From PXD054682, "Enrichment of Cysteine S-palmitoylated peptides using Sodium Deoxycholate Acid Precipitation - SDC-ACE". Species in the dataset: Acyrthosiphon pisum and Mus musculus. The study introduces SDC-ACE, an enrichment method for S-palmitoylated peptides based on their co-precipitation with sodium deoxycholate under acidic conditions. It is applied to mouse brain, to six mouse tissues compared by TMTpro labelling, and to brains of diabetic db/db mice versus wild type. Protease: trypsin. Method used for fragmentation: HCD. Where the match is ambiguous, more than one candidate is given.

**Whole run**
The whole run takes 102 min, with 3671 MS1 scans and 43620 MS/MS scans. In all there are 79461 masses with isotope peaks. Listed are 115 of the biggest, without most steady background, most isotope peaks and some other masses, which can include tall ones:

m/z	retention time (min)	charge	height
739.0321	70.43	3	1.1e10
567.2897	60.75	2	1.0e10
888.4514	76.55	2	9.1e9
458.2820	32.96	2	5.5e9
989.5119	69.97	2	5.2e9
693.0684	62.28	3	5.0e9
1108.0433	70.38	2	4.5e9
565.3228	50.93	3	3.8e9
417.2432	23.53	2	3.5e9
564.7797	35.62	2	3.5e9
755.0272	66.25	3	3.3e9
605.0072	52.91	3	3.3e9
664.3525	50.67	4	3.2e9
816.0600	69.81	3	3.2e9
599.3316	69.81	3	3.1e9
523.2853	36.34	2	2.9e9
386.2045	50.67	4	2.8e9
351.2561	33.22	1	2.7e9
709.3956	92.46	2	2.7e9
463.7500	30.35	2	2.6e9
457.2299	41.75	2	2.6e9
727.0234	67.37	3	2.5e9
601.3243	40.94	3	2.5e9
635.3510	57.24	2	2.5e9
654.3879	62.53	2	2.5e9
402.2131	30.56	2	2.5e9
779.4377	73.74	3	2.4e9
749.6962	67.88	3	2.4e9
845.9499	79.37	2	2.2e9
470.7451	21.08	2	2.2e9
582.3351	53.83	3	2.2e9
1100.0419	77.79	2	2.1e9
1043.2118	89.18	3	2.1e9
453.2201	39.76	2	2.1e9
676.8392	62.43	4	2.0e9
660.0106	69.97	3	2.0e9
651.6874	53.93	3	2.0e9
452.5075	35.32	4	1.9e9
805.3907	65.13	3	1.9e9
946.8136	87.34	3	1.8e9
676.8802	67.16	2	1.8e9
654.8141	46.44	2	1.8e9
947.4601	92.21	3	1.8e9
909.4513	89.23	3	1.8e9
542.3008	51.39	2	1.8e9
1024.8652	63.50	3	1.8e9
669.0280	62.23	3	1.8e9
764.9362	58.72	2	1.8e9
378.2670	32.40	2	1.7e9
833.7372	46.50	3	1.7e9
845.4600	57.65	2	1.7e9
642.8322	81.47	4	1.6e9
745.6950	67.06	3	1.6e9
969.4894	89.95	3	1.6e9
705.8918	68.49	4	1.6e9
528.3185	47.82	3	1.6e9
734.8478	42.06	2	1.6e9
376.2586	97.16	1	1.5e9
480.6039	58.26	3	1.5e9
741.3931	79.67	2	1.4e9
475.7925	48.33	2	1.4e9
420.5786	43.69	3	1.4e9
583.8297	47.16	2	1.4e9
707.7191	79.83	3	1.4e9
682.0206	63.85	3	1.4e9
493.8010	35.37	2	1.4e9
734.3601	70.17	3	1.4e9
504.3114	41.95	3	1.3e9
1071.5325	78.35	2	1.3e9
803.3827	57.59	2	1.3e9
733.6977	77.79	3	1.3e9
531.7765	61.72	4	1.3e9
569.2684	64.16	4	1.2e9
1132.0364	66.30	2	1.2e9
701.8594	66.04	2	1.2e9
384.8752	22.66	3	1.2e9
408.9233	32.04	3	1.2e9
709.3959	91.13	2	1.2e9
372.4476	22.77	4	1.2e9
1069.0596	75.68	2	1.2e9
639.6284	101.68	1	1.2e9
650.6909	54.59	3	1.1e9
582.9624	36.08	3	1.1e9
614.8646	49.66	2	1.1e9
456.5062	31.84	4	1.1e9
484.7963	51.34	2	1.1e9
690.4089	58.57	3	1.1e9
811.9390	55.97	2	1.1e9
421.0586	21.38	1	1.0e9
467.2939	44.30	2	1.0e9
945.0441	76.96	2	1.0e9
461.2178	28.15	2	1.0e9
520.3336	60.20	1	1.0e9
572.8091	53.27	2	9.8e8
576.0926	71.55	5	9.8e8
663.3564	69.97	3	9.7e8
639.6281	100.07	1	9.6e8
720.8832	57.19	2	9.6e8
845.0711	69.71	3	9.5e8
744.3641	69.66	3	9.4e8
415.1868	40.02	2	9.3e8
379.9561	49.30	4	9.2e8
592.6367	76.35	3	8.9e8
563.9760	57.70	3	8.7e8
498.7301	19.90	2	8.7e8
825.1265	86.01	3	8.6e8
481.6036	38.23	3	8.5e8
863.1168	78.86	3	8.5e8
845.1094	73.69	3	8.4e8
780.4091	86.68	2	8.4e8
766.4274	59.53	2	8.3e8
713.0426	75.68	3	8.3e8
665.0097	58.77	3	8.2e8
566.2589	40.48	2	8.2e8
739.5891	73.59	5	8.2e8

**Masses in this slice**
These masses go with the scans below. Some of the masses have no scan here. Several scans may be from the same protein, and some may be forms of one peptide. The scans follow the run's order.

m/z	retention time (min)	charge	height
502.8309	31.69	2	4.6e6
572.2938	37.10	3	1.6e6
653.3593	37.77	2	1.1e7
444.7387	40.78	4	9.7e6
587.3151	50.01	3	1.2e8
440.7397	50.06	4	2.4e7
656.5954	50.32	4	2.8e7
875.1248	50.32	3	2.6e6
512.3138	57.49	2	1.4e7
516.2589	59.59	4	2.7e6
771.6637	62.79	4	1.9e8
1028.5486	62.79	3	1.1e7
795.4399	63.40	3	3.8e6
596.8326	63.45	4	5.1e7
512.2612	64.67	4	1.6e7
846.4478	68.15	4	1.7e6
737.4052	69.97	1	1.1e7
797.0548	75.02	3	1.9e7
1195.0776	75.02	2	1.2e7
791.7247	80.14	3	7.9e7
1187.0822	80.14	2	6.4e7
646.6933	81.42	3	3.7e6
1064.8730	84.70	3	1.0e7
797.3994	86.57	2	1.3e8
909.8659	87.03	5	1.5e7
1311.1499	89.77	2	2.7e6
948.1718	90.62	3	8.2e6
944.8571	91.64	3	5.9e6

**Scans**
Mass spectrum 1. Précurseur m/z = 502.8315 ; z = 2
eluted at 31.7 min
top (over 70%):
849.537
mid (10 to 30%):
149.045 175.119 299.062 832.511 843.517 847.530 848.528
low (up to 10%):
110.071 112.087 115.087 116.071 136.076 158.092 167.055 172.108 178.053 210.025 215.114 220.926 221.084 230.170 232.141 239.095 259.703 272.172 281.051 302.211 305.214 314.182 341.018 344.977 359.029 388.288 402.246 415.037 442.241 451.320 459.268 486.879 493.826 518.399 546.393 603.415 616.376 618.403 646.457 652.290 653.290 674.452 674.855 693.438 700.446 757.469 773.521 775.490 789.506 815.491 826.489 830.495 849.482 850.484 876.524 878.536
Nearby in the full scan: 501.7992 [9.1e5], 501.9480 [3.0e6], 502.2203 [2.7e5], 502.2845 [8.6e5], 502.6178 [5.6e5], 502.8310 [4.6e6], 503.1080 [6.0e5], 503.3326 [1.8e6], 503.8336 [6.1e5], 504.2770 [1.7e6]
Top candidate: K[TMTpro]IGAVGR
Certainty: 0.40
Next best: [TMTpro]-KIGAVGR 0.15
The site of the modification is ambiguous.
Source protein: Long-chain fatty acid transport protein 2 (Slc27a2, O35488), if the peptide is right
Peak identities (first sequence): 112.087 is Imm-R-NH3, 158.092 is y1-NH3, 175.119 is y1, 215.114 is y2-NH3, 232.141 is y2, 305.214 is whole tag, 314.182 is y3-NH3, 402.246 is y4, 442.241 is y5-NH3, 459.268 is y5, 493.826 is p-H2O++, 518.399 is a2, 546.393 is b2, 603.415 is b3, 646.457 is a4, 674.452 is b4, 773.521 is b5

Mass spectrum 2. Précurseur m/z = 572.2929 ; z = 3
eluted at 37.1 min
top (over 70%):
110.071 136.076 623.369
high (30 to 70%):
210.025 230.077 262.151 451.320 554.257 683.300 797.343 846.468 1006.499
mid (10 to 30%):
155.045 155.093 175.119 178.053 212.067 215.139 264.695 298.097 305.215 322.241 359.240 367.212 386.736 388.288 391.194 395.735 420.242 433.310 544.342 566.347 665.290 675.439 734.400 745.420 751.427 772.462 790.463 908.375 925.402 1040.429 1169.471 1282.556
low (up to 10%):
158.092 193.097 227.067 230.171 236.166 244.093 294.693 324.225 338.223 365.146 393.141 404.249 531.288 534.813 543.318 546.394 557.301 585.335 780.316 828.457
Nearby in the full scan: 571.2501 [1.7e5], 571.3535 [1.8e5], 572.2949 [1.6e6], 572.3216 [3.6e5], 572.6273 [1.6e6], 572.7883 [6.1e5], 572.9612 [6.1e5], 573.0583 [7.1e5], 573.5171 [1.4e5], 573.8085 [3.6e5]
Top candidate: [TMTpro]-KLEDQNEYESR
Certainty: 0.85
Next best: K[TMTpro]LEDQNEYESR 0.10
The site of the modification is ambiguous.
Source protein: Oxysterol-binding protein-related protein 9 (Osbpl9, A2A8Z1)
Peak identities (first sequence): 136.076 is Imm-Y, 158.092 is y1-NH3, 175.119 is y1, 244.093 is internal DQ, 262.151 is y2, 264.695 is b2-H2O++, 305.215 is whole tag, 338.223 is b3++, 391.194 is y3, 395.735 is b4++, 433.310 is b1, 546.394 is b2, 554.257 is y4, 665.290 is y5-H2O, 675.439 is b3, 683.300 is y5, 780.316 is y6-NH3, 790.463 is b4, 797.343 is y6, 908.375 is y7-NH3, 925.402 is y7, 1040.429 is y8, 1169.471 is y9, 1282.556 is y10

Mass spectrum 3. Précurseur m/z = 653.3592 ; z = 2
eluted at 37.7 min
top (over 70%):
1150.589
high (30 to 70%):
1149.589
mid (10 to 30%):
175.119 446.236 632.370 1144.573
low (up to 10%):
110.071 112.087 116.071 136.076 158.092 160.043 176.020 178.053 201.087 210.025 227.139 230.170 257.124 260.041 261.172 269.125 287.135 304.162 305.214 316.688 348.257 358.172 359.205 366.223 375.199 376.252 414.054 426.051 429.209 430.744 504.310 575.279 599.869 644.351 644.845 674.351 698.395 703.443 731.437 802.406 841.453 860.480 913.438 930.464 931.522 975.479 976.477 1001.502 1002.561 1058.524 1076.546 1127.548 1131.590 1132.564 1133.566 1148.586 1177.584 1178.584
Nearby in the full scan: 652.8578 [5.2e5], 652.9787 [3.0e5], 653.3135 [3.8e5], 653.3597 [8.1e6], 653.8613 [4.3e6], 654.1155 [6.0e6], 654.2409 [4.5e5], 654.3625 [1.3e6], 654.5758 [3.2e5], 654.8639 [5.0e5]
Top candidate: [TMTpro]-AQQVEAAER
Certainty: 0.99
Next best: n/a
Source protein: Plectin (Plec, Q9QXS1)
Peak identities: 112.087 is Imm-R-NH3, 158.092 is y1-NH3, 175.119 is y1, 287.135 is y2-NH3, 304.162 is y2, 305.214 is whole tag, 348.257 is a1, 358.172 is y3-NH3, 375.199 is y3, 376.252 is b1, 429.209 is y4-NH3, 446.236 is y4, 504.310 is b2, 575.279 is y5, 632.370 is b3, 644.351 is p-H2O++, 644.845 is p-NH3++, 674.351 is y6, 703.443 is a4, 731.437 is b4, 802.406 is y7, 860.480 is b5, 913.438 is y8-NH3, 930.464 is y8, 931.522 is b6, 1002.561 is b7, 1131.590 is b8

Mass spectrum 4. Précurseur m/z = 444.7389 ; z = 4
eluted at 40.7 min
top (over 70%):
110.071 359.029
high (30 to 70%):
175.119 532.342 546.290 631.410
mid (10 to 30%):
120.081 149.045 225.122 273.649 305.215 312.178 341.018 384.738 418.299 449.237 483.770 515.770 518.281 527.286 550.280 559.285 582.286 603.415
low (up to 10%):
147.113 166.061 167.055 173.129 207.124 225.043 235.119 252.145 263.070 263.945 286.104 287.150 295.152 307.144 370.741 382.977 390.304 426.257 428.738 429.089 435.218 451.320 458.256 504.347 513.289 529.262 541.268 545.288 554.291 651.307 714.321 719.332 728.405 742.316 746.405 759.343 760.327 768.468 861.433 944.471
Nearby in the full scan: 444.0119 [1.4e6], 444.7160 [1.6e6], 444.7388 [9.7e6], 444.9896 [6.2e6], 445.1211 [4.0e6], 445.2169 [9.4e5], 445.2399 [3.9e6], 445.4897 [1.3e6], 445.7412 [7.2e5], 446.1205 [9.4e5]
Top candidate: [TMTpro]-LNVHM[Oxidation]DSIPHHR
Certainty: 0.99
Next best: n/a
Source protein: Thioredoxin reductase-like selenoprotein T (Selenot, P62342)
Peak identities: 110.071 is Imm-H, 175.119 is y1, 207.124 is internal PH-CO, 225.122 is y3++, 235.119 is internal PH, 263.070 is internal M[Oxidation]D, 273.649 is y4++, 295.152 is y2-NH3, 305.215 is whole tag, 312.178 is y2, 384.738 is b4++, 390.304 is a1, 418.299 is b1, 428.738 is p-CH4SO++++, 449.237 is y3, 458.256 is b5++, 504.347 is a2, 515.770 is b6++, 529.262 is y4-NH3, 532.342 is b2, 546.290 is y4, 550.280 is b7-H2O++, 559.285 is b7++, 603.415 is a3, 631.410 is b3, 746.405 is y6, 768.468 is b4, 861.433 is y7, 944.471 is y8-CH4SO

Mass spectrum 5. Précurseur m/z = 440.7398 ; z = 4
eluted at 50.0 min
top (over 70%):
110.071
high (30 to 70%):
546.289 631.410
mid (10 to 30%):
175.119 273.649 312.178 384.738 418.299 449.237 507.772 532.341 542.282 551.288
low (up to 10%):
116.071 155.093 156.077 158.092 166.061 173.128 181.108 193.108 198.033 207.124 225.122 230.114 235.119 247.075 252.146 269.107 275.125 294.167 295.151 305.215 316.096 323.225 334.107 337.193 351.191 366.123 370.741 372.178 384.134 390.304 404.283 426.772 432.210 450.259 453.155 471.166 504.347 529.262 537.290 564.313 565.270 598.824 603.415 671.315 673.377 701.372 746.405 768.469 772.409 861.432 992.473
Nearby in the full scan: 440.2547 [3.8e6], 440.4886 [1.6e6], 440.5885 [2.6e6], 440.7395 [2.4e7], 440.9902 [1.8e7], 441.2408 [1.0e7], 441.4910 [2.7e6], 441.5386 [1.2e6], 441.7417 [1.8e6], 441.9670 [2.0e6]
Against scan 4, this peptide measures about 16.00 Da lighter. Recurring here: scan 4's y1, y2, y3, y3++, y4, y4++, y6 and y7. Moved by the same mass, divided by the ion's charge: that scan's b5++ to 450.259, b6++ to 507.772, b7++ to 551.288.
Top candidate: [TMTpro]-LNVHMDSIPHHR
Certainty: 0.99
Next best: n/a
Source protein: Thioredoxin reductase-like selenoprotein T (Selenot, P62342)
Peak identities: 110.071 is Imm-H, 158.092 is y1-NH3, 175.119 is y1, 207.124 is internal PH-CO, 225.122 is y3++, 235.119 is internal PH, 247.075 is internal MD, 269.107 is internal HM, 273.649 is y4++, 275.125 is internal HH, 294.167 is y2-H2O, 295.151 is y2-NH3, 305.215 is whole tag, 312.178 is y2, 316.096 is internal MDS-H2O, 334.107 is internal MDS, 372.178 is internal PHH, 384.134 is internal HMD, 384.738 is b4++, 390.304 is a1, 418.299 is b1, 432.210 is y3-NH3, 449.237 is y3, 450.259 is b5++, 471.166 is internal HMDS, 504.347 is a2, 507.772 is b6++, 529.262 is y4-NH3, 532.341 is b2, 542.282 is b7-H2O++, 546.289 is y4, 551.288 is b7++, 565.270 is y9++, 598.824 is b8-H2O++, 603.415 is a3, 631.410 is b3, 746.405 is y6, 768.469 is b4, 861.432 is y7, 992.473 is y8

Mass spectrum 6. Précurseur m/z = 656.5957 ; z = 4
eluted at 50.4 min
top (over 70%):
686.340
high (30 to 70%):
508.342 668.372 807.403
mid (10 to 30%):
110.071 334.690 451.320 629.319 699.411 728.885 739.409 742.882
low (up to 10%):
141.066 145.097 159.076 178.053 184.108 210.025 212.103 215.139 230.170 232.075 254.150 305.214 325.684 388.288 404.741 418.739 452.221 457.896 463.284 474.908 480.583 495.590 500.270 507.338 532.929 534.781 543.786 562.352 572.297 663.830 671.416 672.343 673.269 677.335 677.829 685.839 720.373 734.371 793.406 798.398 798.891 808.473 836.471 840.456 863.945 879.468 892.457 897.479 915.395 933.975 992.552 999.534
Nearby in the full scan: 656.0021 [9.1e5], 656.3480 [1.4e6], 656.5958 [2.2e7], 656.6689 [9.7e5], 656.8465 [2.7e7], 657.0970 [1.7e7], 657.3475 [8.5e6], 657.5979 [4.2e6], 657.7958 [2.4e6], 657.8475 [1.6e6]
Top candidate: [TMTpro]-TGVHHYSGNNIELGTAC[Carbamidomethyl]GK[TMTpro]
Certainty: 0.99
Next best: n/a
Source protein: Large ribosomal subunit protein eL30 (Rpl30, P62889)
Peak identities: 110.071 is Imm-H, 141.066 is internal GT-H2O, 159.076 is internal GT, 232.075 is internal AC[Carbamidomethyl], 305.214 is whole tag, 334.690 is y3++, 418.739 is b5++, 451.320 is y1, 457.896 is b10+++, 463.284 is b2, 495.590 is b11+++, 500.270 is b6++, 508.342 is y2, 534.781 is b7-H2O++, 543.786 is b7++, 562.352 is b3, 572.297 is b8++, 629.319 is b9++, 668.372 is y3, 671.416 is a4, 677.335 is b10-H2O++, 677.829 is b10-NH3++, 686.340 is b10++, 699.411 is b4, 734.371 is b11-NH3++, 739.409 is y4, 742.882 is b11++, 798.398 is b12-H2O++, 798.891 is b12-NH3++, 807.403 is b12++, 808.473 is a5, 836.471 is b5, 840.456 is y5, 863.945 is b13++, 879.468 is y6-H2O, 892.457 is b14++, 897.479 is y6, 933.975 is b15-H2O++, 992.552 is y7-H2O, 999.534 is b6

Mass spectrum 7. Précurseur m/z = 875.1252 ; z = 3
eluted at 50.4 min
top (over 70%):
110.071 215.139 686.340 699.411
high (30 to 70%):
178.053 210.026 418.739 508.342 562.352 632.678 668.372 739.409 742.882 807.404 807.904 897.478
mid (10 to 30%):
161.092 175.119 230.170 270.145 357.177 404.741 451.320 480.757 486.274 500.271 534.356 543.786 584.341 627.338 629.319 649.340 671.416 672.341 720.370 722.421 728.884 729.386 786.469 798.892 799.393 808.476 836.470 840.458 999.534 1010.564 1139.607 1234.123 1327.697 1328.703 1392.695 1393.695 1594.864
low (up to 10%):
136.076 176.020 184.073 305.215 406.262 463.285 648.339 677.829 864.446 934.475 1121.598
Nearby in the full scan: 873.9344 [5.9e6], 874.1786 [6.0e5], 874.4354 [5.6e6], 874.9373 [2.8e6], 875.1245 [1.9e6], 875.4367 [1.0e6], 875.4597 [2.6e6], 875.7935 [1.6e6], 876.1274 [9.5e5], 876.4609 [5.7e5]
Same neutral mass as scan 6, at another charge and at about the same time. The peaks in common include scan 6's b11++, b12++, y1, y2, y3, y4, y5 and y6.
Top candidate: [TMTpro]-TGVHHYSGNNIELGTAC[Carbamidomethyl]GK[TMTpro]
Certainty: 0.99
Next best: n/a
Source protein: Large ribosomal subunit protein eL30 (Rpl30, P62889)
Peak identities: 110.071 is Imm-H, 136.076 is Imm-Y, 305.215 is whole tag, 357.177 is internal NIE, 406.262 is b1, 418.739 is b5++, 451.320 is y1, 463.285 is b2, 500.271 is b6++, 508.342 is y2, 534.356 is a3, 543.786 is b7++, 562.352 is b3, 629.319 is b9++, 668.372 is y3, 671.416 is a4, 677.829 is b10-NH3++, 686.340 is b10++, 699.411 is b4, 739.409 is y4, 742.882 is b11++, 798.892 is b12-NH3++, 799.393 is b12-NH3++ 13C, 807.404 is b12++, 807.904 is b12++ 13C, 808.476 is a5, 836.470 is b5, 840.458 is y5, 897.478 is y6, 934.475 is b15-NH3++, 999.534 is b6, 1010.564 is y7, 1121.598 is y8-H2O, 1139.607 is y8

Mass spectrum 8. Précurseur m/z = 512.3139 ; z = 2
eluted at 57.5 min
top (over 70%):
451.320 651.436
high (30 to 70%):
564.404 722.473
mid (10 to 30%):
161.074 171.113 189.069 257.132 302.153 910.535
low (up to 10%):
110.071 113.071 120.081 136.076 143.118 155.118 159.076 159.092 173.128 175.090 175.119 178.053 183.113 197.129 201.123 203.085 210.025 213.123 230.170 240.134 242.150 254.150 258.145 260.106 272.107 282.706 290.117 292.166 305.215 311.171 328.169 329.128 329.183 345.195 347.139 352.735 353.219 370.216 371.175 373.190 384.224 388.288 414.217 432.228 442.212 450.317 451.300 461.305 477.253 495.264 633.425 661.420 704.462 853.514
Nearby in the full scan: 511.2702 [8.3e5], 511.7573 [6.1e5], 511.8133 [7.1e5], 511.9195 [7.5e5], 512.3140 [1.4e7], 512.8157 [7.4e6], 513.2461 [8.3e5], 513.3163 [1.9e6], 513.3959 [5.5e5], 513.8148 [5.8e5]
Top candidate: IGMASLK[TMTpro]
Certainty: 0.98
Next best: n/a
Source protein: Long-chain fatty acid transport protein 2 (Slc27a2, O35488)
Peak identities: 143.118 is a2, 159.076 is internal AS, 161.074 is internal GM-CO, 171.113 is b2, 173.128 is internal SL-CO, 175.090 is internal MA-CO, 183.113 is internal SL-H2O, 189.069 is internal GM, 201.123 is internal SL, 203.085 is internal MA, 260.106 is internal GMA, 272.107 is internal MAS-H2O, 290.117 is internal MAS, 302.153 is b3, 305.215 is whole tag, 345.195 is a4, 347.139 is internal GMAS, 352.735 is y4-H2O++, 373.190 is b4, 442.212 is b5-H2O, 451.320 is y1, 564.404 is y2, 633.425 is y3-H2O, 651.436 is y3, 704.462 is y4-H2O, 722.473 is y4, 853.514 is y5, 910.535 is y6

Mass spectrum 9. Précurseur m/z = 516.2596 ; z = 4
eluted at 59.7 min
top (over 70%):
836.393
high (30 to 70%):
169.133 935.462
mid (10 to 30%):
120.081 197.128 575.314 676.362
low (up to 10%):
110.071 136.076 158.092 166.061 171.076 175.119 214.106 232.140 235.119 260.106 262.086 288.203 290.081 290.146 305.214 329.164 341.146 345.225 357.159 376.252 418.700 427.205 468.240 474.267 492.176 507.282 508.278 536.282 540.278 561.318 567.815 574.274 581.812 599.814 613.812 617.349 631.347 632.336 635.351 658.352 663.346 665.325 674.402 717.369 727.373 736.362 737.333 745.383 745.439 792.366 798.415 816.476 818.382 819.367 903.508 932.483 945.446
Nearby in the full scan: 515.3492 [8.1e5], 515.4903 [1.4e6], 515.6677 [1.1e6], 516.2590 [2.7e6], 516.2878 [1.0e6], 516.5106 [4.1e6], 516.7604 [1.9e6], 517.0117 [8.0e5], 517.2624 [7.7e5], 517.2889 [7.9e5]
Top candidate: [TMTpro]-M[Oxidation]IDRENFVYFHDR
Certainty: 0.90
Next best: n/a
Source protein: Long-chain fatty acid transport protein 2 (Slc27a2, O35488)
Peak identities: 110.071 is Imm-H, 120.081 is Imm-F, 136.076 is Imm-Y, 158.092 is y1-NH3, 175.119 is y1, 214.106 is y3++, 290.146 is y2, 305.214 is whole tag, 427.205 is y3, 540.278 is b6++, 574.274 is y4, 613.812 is b7++, 663.346 is b8++, 736.362 is b9-NH3++, 737.333 is y5

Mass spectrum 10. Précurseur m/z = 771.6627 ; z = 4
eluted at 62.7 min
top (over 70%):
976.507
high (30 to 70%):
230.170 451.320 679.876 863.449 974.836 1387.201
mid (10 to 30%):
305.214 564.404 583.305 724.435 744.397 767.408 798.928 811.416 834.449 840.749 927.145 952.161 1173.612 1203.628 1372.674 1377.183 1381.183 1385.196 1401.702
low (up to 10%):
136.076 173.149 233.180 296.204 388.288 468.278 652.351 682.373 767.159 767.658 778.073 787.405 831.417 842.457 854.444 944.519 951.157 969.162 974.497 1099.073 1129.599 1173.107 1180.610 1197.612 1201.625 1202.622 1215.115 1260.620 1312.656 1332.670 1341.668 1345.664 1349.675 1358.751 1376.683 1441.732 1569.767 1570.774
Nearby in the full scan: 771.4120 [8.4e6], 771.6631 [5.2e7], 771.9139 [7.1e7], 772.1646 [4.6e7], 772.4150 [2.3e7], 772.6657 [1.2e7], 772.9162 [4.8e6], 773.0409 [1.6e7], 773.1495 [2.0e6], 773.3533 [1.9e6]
Top candidate: [TMTpro]-YDVEK[TMTpro]DEPVRDANGYC[Carbamidomethyl]IK[TMTpro]
Certainty: 0.99
Next best: n/a
Source protein: Long-chain fatty acid transport protein 2 (Slc27a2, O35488)
Peak identities: 136.076 is Imm-Y, 305.214 is whole tag, 451.320 is y1, 468.278 is b1, 564.404 is y2, 583.305 is b2, 652.351 is b11+++, 679.876 is b6++, 682.373 is b3, 724.435 is y3, 744.397 is b7++, 767.159 is p-H2O++++, 767.408 is p-NH3++++, 767.658 is p-NH3++++ 13C, 787.405 is b15+++, 798.928 is y11++, 811.416 is b4, 834.449 is y16+++, 840.749 is b16+++, 842.457 is b9++, 854.444 is y12-H2O++, 863.449 is y12++, 944.519 is y5, 1099.073 is b14++, 1129.599 is y7, 1180.610 is b15++, 1201.625 is y15++, 1260.620 is b16++, 1358.751 is b6

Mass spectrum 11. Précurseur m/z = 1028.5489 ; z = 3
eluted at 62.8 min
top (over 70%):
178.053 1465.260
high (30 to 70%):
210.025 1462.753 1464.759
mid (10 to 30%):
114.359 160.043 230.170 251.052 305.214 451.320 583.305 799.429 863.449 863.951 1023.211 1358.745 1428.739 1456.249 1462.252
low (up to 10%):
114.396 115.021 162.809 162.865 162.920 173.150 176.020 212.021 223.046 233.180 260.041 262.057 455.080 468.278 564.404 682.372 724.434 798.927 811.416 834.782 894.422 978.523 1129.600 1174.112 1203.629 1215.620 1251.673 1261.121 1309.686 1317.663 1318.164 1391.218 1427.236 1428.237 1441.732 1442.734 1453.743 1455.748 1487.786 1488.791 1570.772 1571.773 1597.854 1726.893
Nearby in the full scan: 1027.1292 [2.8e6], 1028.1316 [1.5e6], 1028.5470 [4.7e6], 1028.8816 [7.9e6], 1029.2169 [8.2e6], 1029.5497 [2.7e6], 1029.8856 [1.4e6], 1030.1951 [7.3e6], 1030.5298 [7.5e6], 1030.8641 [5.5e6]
Same neutral mass as scan 10, at another charge and at about the same time. Shared peaks include scan 10's b4, b6, y1, y2, y3, y7, y11++ and y12++.
Top candidate: [TMTpro]-YDVEK[TMTpro]DEPVRDANGYC[Carbamidomethyl]IK[TMTpro]
Certainty: 0.90
Next best: n/a
Source protein: Long-chain fatty acid transport protein 2 (Slc27a2, O35488)
Peak identities: 305.214 is whole tag, 451.320 is y1, 468.278 is b1, 564.404 is y2, 583.305 is b2, 682.372 is b3, 724.434 is y3, 798.927 is y11++, 811.416 is b4, 863.449 is y12++, 863.951 is y12++ 13C, 1129.600 is y7, 1358.745 is b6, 1487.786 is b7, 1488.791 is b7 13C

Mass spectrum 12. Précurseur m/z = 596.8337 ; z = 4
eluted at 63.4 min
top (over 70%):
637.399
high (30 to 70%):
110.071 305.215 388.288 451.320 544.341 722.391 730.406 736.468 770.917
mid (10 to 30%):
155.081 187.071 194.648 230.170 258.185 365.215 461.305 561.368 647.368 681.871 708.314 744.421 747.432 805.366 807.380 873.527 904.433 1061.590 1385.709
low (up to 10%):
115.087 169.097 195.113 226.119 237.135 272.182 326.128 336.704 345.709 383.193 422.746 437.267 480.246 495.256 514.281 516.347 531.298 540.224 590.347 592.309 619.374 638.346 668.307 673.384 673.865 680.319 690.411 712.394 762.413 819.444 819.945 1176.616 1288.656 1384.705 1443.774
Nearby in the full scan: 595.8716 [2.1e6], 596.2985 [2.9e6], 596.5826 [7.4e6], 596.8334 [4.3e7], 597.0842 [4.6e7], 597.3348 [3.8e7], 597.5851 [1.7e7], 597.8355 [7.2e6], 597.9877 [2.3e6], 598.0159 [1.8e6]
Top candidate: QK[TMTpro]EGPPPAVDGMHVWK[TMTpro]
Certainty: 0.99
Next best: n/a
Source protein: Prenylcysteine oxidase 1 (Pcyox1, Q9CQF9)
Peak identities: 110.071 is Imm-H, 155.081 is internal GP, 169.097 is internal PA, 187.071 is internal EG, 195.113 is internal PP, 237.135 is internal HV, 272.182 is b2-H2O++, 305.215 is whole tag, 326.128 is internal GMH, 336.704 is b3-H2O++, 345.709 is b3++, 365.215 is b4-H2O++, 383.193 is internal PAVD, 422.746 is b5++, 437.267 is y4++, 451.320 is y1, 480.246 is internal PPAVD, 514.281 is y11+++, 531.298 is y6++, 544.341 is b2-NH3, 561.368 is b2, 619.374 is internal K[TMTpro]EG, 637.399 is y2, 638.346 is y8++, 673.384 is b3-NH3, 673.865 is y9++, 681.871 is b11-H2O++, 690.411 is b3, 722.391 is y10++, 730.406 is b4-NH3, 736.468 is y3, 747.432 is b4, 770.917 is y11++, 819.444 is y12++, 819.945 is y12++ 13C, 873.527 is y4, 1061.590 is y6, 1176.616 is y7, 1443.774 is y10

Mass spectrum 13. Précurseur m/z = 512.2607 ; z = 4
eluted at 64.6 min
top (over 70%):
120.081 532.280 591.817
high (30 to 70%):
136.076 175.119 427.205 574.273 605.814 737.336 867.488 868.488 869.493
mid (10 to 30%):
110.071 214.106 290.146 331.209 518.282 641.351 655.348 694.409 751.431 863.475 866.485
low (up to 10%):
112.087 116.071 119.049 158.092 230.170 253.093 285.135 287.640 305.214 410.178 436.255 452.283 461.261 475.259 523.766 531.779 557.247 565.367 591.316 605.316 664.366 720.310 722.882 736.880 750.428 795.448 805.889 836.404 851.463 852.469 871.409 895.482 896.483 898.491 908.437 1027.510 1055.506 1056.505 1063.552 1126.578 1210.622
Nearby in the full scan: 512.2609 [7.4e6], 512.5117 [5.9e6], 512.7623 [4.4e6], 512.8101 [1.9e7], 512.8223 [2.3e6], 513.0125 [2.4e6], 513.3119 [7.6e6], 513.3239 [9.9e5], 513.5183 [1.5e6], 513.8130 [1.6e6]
Relative to scan 9, this peptide measures about 16.00 Da lighter. Shared peaks include that scan's y1, y2, y3, y3++, y4 and y5. Moved by the same mass, divided by the ion's charge: that scan's b6++ to 532.280, b7++ to 605.814, b8++ to 655.348.
Top candidate: [TMTpro]-MIDRENFVYFHDR
Certainty: 0.99
Next best: n/a
Source protein: Long-chain fatty acid transport protein 2 (Slc27a2, O35488)
Peak identities: 110.071 is Imm-H, 112.087 is Imm-R-NH3, 120.081 is Imm-F, 136.076 is Imm-Y, 158.092 is y1-NH3, 175.119 is y1, 214.106 is y3++, 253.093 is internal HD, 285.135 is internal FH, 287.640 is y4++, 290.146 is y2, 305.214 is whole tag, 410.178 is y3-NH3, 427.205 is y3, 436.255 is b1, 475.259 is b5++, 523.766 is b6-NH3++, 532.280 is b6++, 557.247 is y4-NH3, 574.273 is y4, 605.814 is b7++, 655.348 is b8++, 664.366 is b3, 720.310 is y5-NH3, 736.880 is b9++, 737.336 is y5, 805.889 is y12++, 836.404 is y6, 1063.552 is b6, 1210.622 is b7

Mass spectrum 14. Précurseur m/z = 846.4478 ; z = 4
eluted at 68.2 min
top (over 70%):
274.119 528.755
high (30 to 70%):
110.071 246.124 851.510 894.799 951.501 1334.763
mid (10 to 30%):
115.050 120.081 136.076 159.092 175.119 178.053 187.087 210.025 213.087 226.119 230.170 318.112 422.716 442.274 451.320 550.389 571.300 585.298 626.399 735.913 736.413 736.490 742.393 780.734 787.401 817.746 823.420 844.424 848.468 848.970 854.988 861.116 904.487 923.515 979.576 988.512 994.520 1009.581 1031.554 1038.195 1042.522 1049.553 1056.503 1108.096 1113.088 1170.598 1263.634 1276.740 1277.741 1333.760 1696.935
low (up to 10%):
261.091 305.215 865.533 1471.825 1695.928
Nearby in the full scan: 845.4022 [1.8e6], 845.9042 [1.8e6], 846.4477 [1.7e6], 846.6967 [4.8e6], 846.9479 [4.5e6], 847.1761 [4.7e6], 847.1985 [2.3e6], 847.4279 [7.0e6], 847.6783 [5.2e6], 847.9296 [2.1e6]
Top candidate: [TMTpro]-HGSGSGGPDLVQYQPQHGPGLSAPQGLAPLR
Certainty: 0.90
Next best: n/a
Source protein: Protein bassoon (Bsn, O88737)
Peak identities: 110.071 is Imm-H, 136.076 is Imm-Y, 175.119 is y1, 305.215 is whole tag, 422.716 is b7++, 442.274 is b1, 528.755 is b9++, 585.298 is b10++, 626.399 is y6, 735.913 is y15++, 736.413 is y15++ 13C, 787.401 is b6, 844.424 is b7, 848.468 is y17++, 848.970 is y17++ 13C, 851.510 is y8, 1009.581 is y10, 1049.553 is y20-NH3++, 1056.503 is b9, 1276.740 is y13, 1277.741 is y13 13C, 1333.760 is y14, 1334.763 is y14 13C, 1695.928 is y17, 1696.935 is y17 13C

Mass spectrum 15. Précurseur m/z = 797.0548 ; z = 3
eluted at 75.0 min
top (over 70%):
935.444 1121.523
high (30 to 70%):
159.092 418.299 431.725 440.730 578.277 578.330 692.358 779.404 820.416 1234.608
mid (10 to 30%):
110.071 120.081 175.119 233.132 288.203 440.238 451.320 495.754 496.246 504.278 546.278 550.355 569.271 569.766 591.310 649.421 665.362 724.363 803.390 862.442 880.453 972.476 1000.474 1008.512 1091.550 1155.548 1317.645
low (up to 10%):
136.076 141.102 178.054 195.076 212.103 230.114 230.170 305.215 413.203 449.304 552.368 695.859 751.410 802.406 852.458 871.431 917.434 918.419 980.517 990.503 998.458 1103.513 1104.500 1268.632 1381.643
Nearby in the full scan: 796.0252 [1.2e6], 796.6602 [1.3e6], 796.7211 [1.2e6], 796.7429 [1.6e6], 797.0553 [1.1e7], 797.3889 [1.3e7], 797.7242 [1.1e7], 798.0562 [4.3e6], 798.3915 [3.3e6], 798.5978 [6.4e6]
Top candidate: [TMTpro]-LC[Carbamidomethyl]SNTQM[Oxidation]LWDQTSSEIR
Certainty: 0.99
Next best: n/a
Source protein: Retinol dehydrogenase 16 (Rdh16, O54909)
Peak identities: 159.092 is Imm-W, 175.119 is y1, 212.103 is internal TQ-H2O, 230.114 is internal TQ, 288.203 is y2, 305.215 is whole tag, 418.299 is b1, 504.278 is y4, 578.330 is b2, 591.310 is y5, 665.362 is b3, 692.358 is y6, 751.410 is a4, 779.404 is b4, 802.406 is y7-H2O, 803.390 is y7-NH3, 820.416 is y7, 852.458 is a5, 862.442 is b5-H2O, 880.453 is b5, 917.434 is y8-H2O, 918.419 is y8-NH3, 935.444 is y8, 980.517 is a6, 990.503 is b6-H2O, 1008.512 is b6, 1091.550 is b7-CH4SO, 1103.513 is y9-H2O, 1104.500 is y9-NH3, 1121.523 is y9, 1155.548 is b7, 1234.608 is y10, 1268.632 is b8, 1317.645 is y11-CH4SO, 1381.643 is y11

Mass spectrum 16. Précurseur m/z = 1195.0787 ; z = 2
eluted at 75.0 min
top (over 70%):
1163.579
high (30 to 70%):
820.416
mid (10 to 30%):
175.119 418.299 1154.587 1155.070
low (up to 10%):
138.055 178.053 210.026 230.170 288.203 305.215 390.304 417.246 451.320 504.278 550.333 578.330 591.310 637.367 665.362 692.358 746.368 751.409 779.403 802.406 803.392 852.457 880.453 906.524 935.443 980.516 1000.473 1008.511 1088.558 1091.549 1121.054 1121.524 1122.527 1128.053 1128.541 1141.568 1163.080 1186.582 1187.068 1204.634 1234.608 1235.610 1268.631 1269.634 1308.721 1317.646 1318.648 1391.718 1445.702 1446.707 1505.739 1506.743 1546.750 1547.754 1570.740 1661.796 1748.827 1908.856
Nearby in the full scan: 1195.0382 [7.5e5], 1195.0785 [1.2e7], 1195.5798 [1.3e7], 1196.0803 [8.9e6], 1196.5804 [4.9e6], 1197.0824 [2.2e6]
Same neutral mass as scan 15, at another charge and at about the same time. The peaks in common include scan 15's y2, y4, y5, y6, y7, y8, y9 and y10.
Top candidate: [TMTpro]-LC[Carbamidomethyl]SNTQM[Oxidation]LWDQTSSEIR
Certainty: 0.99
Next best: n/a
Source protein: Retinol dehydrogenase 16 (Rdh16, O54909)
Peak identities: 175.119 is y1, 288.203 is y2, 305.215 is whole tag, 390.304 is a1, 417.246 is y3, 418.299 is b1, 504.278 is y4, 550.333 is a2, 578.330 is b2, 591.310 is y5, 637.367 is a3, 665.362 is b3, 692.358 is y6, 751.409 is a4, 779.403 is b4, 802.406 is y7-H2O, 803.392 is y7-NH3, 820.416 is y7, 852.457 is a5, 880.453 is b5, 935.443 is y8, 980.516 is a6, 1008.511 is b6, 1091.549 is b7-CH4SO, 1121.524 is y9, 1122.527 is y9 13C, 1163.080 is p-CH4SO++, 1204.634 is b8-CH4SO, 1234.608 is y10, 1235.610 is y10 13C, 1268.631 is b8, 1269.634 is b8 13C, 1317.646 is y11-CH4SO, 1318.648 is y11-CH4SO 13C, 1445.702 is y12-CH4SO, 1505.739 is b10-CH4SO, 1506.743 is b10-CH4SO 13C, 1546.750 is y13-CH4SO

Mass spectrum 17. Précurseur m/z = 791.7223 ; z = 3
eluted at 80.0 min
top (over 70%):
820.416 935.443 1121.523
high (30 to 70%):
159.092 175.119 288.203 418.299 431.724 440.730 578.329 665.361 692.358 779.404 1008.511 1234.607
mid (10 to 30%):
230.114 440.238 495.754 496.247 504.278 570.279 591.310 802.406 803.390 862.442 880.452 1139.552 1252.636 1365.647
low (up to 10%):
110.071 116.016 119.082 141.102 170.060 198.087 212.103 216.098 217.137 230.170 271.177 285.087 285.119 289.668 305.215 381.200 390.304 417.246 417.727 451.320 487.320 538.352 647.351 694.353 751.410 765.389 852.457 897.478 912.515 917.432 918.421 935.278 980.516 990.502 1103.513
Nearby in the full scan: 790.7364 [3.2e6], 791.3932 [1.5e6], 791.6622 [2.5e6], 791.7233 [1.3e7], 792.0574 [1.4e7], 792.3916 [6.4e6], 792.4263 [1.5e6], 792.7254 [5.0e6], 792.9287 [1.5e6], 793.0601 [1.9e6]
Against scan 15, the neutral mass is about 16.00 Da lighter. Shared peaks include that scan's y2, y4, y5, y6, y7, y8, y9 and y10. Moved by the same mass: that scan's b7 to 1139.552, b8 to 1252.636, y11 to 1365.647.
Top candidate: [TMTpro]-LC[Carbamidomethyl]SNTQMLWDQTSSEIR
Certainty: 0.99
Next best: n/a
Source protein: Retinol dehydrogenase 16 (Rdh16, O54909)
Peak identities: 159.092 is Imm-W, 175.119 is y1, 198.087 is internal NT-H2O, 212.103 is internal TQ-H2O, 216.098 is internal NT, 230.114 is internal TQ, 271.177 is y2-NH3, 288.203 is y2, 305.215 is whole tag, 390.304 is a1, 417.246 is y3, 418.299 is b1, 504.278 is y4, 578.329 is b2, 591.310 is y5, 647.351 is b3-H2O, 665.361 is b3, 692.358 is y6, 751.410 is a4, 779.404 is b4, 802.406 is y7-H2O, 803.390 is y7-NH3, 820.416 is y7, 852.457 is a5, 862.442 is b5-H2O, 880.452 is b5, 917.432 is y8-H2O, 918.421 is y8-NH3, 935.443 is y8, 980.516 is a6, 990.502 is b6-H2O, 1008.511 is b6, 1103.513 is y9-H2O, 1121.523 is y9, 1139.552 is b7, 1234.607 is y10, 1252.636 is b8, 1365.647 is y11

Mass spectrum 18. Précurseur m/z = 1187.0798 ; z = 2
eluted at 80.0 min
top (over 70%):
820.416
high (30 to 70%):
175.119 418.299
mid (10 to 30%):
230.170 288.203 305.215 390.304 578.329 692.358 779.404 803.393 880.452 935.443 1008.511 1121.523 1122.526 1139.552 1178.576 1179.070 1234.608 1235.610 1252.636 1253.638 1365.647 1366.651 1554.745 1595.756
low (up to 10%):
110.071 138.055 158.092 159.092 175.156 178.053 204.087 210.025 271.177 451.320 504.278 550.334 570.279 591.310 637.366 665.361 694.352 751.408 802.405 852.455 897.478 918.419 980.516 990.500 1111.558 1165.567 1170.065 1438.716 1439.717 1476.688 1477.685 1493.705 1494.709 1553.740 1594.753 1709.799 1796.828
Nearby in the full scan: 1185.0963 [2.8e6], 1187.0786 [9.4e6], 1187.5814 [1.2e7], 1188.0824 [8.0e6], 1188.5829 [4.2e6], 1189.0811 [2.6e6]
Same neutral mass as scan 17, at another charge and at about the same time. Recurring here: that scan's y4, y5, y6, y7, y8, y9, y10 and y11.
Top candidate: [TMTpro]-LC[Carbamidomethyl]SNTQMLWDQTSSEIR
Certainty: 0.99
Next best: n/a
Source protein: Retinol dehydrogenase 16 (Rdh16, O54909)
Peak identities: 158.092 is y1-NH3, 159.092 is Imm-W, 175.119 is y1, 271.177 is y2-NH3, 288.203 is y2, 305.215 is whole tag, 390.304 is a1, 418.299 is b1, 504.278 is y4, 550.334 is a2, 578.329 is b2, 591.310 is y5, 637.366 is a3, 665.361 is b3, 692.358 is y6, 751.408 is a4, 779.404 is b4, 802.405 is y7-H2O, 803.393 is y7-NH3, 820.416 is y7, 852.455 is a5, 880.452 is b5, 918.419 is y8-NH3, 935.443 is y8, 980.516 is a6, 990.500 is b6-H2O, 1008.511 is b6, 1111.558 is a7, 1121.523 is y9, 1122.526 is b7-NH3, 1139.552 is b7, 1178.576 is p-NH3++, 1179.070 is p-NH3++ 13C, 1234.608 is y10, 1235.610 is b8-NH3, 1252.636 is b8, 1253.638 is b8 13C, 1365.647 is y11, 1366.651 is y11 13C, 1438.716 is b9, 1439.717 is b9 13C, 1476.688 is y12-NH3, 1477.685 is y12-NH3 13C, 1493.705 is y12, 1494.709 is y12 13C, 1553.740 is b10, 1594.753 is y13

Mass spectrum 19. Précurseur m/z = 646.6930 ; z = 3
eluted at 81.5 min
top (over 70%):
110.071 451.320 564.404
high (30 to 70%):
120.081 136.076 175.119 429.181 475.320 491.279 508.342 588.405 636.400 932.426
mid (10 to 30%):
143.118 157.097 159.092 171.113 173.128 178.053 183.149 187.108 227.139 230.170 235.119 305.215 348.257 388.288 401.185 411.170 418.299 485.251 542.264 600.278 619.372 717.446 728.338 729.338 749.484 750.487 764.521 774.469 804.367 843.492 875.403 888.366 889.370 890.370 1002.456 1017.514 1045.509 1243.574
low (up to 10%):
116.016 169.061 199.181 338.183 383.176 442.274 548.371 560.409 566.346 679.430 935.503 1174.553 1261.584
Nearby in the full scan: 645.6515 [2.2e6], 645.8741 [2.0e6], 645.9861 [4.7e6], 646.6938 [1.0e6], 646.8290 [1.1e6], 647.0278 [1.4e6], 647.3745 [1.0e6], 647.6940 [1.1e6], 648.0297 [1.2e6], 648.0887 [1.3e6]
Top candidate: STRGC[Carbamidomethyl]LEAGLESLLK[TMTpro]
Certainty: 0.99
Next best: n/a
Source protein: F-box only protein 41 (Fbxo41, Q6NS60)
Peak identities: 305.215 is whole tag, 451.320 is y1, 564.404 is y2, 764.521 is y4, 804.367 is b7, 875.403 is b8, 932.426 is b9, 1017.514 is a10, 1045.509 is b10, 1174.553 is b11, 1243.574 is b12-H2O, 1261.584 is b12

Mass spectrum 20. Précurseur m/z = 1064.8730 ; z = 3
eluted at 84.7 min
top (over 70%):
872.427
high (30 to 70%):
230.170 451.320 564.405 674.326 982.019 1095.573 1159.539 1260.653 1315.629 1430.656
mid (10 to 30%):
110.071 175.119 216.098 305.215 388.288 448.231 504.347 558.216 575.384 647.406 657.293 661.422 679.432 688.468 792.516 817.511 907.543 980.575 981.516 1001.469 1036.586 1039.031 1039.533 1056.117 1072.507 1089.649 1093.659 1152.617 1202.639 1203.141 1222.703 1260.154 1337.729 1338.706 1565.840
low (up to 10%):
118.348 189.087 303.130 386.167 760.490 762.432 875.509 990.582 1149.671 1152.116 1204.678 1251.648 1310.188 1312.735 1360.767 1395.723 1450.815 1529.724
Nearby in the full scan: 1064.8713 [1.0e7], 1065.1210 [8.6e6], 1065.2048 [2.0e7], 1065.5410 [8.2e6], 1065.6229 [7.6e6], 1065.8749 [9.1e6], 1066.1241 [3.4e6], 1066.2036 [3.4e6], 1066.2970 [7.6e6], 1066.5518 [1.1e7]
Top candidate: TSNTNGVDTILDK[TMTpro]VDGVSAEPTPESWR
Certainty: 0.99
Next best: n/a
Source protein: Long-chain fatty acid transport protein 2 (Slc27a2, O35488)
Peak identities: 175.119 is y1, 189.087 is b2, 216.098 is internal NT, 303.130 is b3, 305.215 is whole tag, 386.167 is b4-H2O, 448.231 is y3, 558.216 is b6-NH3, 647.406 is internal DK[TMTpro]V, 661.422 is internal LDK[TMTpro], 674.326 is y5, 760.490 is internal LDK[TMTpro]V, 762.432 is internal DK[TMTpro]VD, 872.427 is y7, 981.516 is y15++, 982.019 is y15++ 13C, 1001.469 is y8, 1039.031 is y16++, 1039.533 is y16++ 13C, 1072.507 is y9, 1095.573 is y17++, 1152.116 is y18++, 1152.617 is y18++ 13C, 1159.539 is y10, 1202.639 is y19++, 1203.141 is y19++ 13C, 1260.154 is b22++, 1260.653 is b22++ 13C, 1315.629 is y12, 1430.656 is y13, 1529.724 is y14

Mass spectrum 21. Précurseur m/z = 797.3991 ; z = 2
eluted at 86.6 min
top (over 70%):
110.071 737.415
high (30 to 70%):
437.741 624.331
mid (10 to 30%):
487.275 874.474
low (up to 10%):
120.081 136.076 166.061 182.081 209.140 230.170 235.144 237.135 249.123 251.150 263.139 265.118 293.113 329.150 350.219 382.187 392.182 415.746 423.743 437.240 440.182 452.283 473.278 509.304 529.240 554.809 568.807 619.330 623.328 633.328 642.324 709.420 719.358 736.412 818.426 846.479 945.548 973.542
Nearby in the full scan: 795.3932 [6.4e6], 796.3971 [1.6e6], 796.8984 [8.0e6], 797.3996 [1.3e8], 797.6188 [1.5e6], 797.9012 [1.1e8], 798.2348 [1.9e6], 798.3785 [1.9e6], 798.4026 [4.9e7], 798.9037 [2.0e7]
Top candidate: [TMTpro]-FGDIHVYEFY
Certainty: 0.99
Next best: n/a
Source protein: Long-chain fatty acid transport protein 2 (Slc27a2, O35488)
Peak identities: 110.071 is Imm-H, 120.081 is Imm-F, 136.076 is Imm-Y, 182.081 is y1, 209.140 is internal HV-CO, 235.144 is internal VY-CO, 237.135 is internal HV, 251.150 is internal IH, 263.139 is internal VY, 265.118 is internal YE-CO, 293.113 is internal YE, 329.150 is y2, 350.219 is internal IHV, 392.182 is internal VYE, 437.741 is b5++, 440.182 is y3-H2O, 452.283 is b1, 487.275 is b6++, 509.304 is b2, 529.240 is internal HVYE, 568.807 is b7++, 624.331 is b3, 633.328 is b8++, 709.420 is a4, 737.415 is b4, 846.479 is a5, 874.474 is b5, 945.548 is a6, 973.542 is b6

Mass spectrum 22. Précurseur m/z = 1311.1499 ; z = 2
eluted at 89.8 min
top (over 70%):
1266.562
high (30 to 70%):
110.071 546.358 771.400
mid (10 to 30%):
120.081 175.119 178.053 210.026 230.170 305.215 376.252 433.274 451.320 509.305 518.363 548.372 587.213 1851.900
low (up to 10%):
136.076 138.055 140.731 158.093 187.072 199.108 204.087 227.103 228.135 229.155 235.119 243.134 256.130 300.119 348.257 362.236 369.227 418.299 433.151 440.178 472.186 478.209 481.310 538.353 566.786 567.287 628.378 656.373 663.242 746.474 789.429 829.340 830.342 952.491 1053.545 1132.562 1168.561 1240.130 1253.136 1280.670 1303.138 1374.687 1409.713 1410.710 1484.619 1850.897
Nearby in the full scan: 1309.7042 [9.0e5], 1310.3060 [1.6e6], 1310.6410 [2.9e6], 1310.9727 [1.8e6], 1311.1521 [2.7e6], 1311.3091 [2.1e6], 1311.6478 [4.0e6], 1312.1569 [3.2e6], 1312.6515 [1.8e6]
Top candidate: [TMTpro]-GFFDPNTEENLTYLQLMER
Certainty: 0.99
Next best: n/a
Source protein: Plectin (Plec, Q9QXS1)
Peak identities: 120.081 is Imm-F, 136.076 is Imm-Y, 158.093 is y1-NH3, 175.119 is y1, 305.215 is whole tag, 362.236 is b1, 481.310 is a2, 509.305 is b2, 628.378 is a3, 656.373 is b3, 771.400 is b4, 789.429 is y6, 952.491 is y7, 1053.545 is y8, 1280.670 is y10, 1409.713 is y11, 1850.897 is y15

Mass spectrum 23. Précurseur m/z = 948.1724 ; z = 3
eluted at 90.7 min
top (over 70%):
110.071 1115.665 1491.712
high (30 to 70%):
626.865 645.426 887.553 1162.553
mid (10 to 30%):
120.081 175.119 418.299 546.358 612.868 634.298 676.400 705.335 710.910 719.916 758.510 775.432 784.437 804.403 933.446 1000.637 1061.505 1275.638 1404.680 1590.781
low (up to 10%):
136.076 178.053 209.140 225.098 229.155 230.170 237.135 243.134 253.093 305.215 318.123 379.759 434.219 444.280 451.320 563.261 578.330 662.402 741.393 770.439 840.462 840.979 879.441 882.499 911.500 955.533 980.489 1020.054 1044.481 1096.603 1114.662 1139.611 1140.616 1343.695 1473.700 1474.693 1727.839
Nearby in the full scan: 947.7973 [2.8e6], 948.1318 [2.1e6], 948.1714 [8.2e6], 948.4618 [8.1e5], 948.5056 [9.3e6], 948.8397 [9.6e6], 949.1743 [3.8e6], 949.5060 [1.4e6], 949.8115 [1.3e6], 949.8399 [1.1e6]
Top candidate: [TMTpro]-LQVLELDHVSEITQEVAAEVC[Carbamidomethyl]R
Certainty: 0.99
Next best: n/a
Source protein: F-box only protein 41 (Fbxo41, Q6NS60)
Peak identities: 110.071 is Imm-H, 175.119 is y1, 209.140 is internal HV-CO, 225.098 is internal DH-CO, 237.135 is internal HV, 243.134 is internal LE, 253.093 is internal DH, 305.215 is whole tag, 318.123 is y2-NH3, 418.299 is b1, 434.219 is y3, 546.358 is b2, 563.261 is y4, 626.865 is b8++, 634.298 is y5, 645.426 is b3, 676.400 is b9++, 705.335 is y6, 710.910 is b10-H2O++, 719.916 is b10++, 758.510 is b4, 775.432 is b11-H2O++, 784.437 is b11++, 804.403 is y7, 840.979 is b12++, 882.499 is b13-H2O++, 887.553 is b5, 933.446 is y8, 955.533 is b14++, 1000.637 is b6, 1020.054 is b15++, 1044.481 is y9-NH3, 1061.505 is y9, 1096.603 is b17-NH3++, 1115.665 is b7, 1140.616 is b18++, 1162.553 is y10, 1275.638 is y11, 1404.680 is y12, 1473.700 is y13-H2O, 1474.693 is y13-NH3, 1491.712 is y13, 1590.781 is y14, 1727.839 is y15

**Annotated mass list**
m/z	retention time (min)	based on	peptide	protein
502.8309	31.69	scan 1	K[TMTpro]IGAVGR (only a guess)	Slc27a2, if the peptide is right
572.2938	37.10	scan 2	[TMTpro]-KLEDQNEYESR (site uncertain)	Osbpl9
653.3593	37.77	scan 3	[TMTpro]-AQQVEAAER	Plec
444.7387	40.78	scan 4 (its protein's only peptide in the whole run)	[TMTpro]-LNVHM[Oxidation]DSIPHHR	Selenot (rests on one peptide)
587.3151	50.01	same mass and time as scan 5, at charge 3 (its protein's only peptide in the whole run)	[TMTpro]-LNVHMDSIPHHR	Selenot (rests on one peptide)
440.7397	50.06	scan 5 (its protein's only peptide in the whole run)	[TMTpro]-LNVHMDSIPHHR	Selenot (rests on one peptide)
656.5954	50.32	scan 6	[TMTpro]-TGVHHYSGNNIELGTAC[Carbamidomethyl]GK[TMTpro]	Rpl30
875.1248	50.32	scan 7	[TMTpro]-TGVHHYSGNNIELGTAC[Carbamidomethyl]GK[TMTpro]	Rpl30
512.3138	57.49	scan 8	IGMASLK[TMTpro]	Slc27a2
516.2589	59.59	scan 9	[TMTpro]-M[Oxidation]IDRENFVYFHDR	Slc27a2
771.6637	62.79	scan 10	[TMTpro]-YDVEK[TMTpro]DEPVRDANGYC[Carbamidomethyl]IK[TMTpro]	Slc27a2
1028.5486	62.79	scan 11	[TMTpro]-YDVEK[TMTpro]DEPVRDANGYC[Carbamidomethyl]IK[TMTpro]	Slc27a2
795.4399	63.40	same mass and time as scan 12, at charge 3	QK[TMTpro]EGPPPAVDGMHVWK[TMTpro]	Pcyox1
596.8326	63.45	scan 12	QK[TMTpro]EGPPPAVDGMHVWK[TMTpro]	Pcyox1
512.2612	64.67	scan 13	[TMTpro]-MIDRENFVYFHDR	Slc27a2
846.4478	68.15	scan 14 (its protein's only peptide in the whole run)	[TMTpro]-HGSGSGGPDLVQYQPQHGPGLSAPQGLAPLR	Bsn (rests on one peptide)
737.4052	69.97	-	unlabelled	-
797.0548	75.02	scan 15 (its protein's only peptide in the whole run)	[TMTpro]-LC[Carbamidomethyl]SNTQM[Oxidation]LWDQTSSEIR	Rdh16 (rests on one peptide)
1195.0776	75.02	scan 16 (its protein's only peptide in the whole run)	[TMTpro]-LC[Carbamidomethyl]SNTQM[Oxidation]LWDQTSSEIR	Rdh16 (rests on one peptide)
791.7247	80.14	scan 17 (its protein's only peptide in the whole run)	[TMTpro]-LC[Carbamidomethyl]SNTQMLWDQTSSEIR	Rdh16 (rests on one peptide)
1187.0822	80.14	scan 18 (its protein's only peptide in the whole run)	[TMTpro]-LC[Carbamidomethyl]SNTQMLWDQTSSEIR	Rdh16 (rests on one peptide)
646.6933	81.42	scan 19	STRGC[Carbamidomethyl]LEAGLESLLK[TMTpro]	Fbxo41
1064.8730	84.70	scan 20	TSNTNGVDTILDK[TMTpro]VDGVSAEPTPESWR	Slc27a2
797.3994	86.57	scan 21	[TMTpro]-FGDIHVYEFY	Slc27a2
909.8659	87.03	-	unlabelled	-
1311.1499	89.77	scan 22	[TMTpro]-GFFDPNTEENLTYLQLMER	Plec
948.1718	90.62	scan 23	[TMTpro]-LQVLELDHVSEITQEVAAEVC[Carbamidomethyl]R	Fbxo41
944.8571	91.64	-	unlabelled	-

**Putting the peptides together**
- Scans 3 and 22: 2 peptides of Plectin (Plec, Q9QXS1). These scans cover residues 1582-1590 and 4233-4251 of its 4691 residues.
- Scans 8, 9, 10, 11, 13, 20 and 21: 5 peptides of Long-chain fatty acid transport protein 2 (Slc27a2, O35488). These scans cover residues 185-211, 353-362, 399-416, 468-480 and 524-530 of its 620 residues. Scan 1 may belong here too.
- Scans 19 and 23: 2 peptides of F-box only protein 41 (Fbxo41, Q6NS60). These scans cover residues 637-651 and 768-789 of its 873 residues.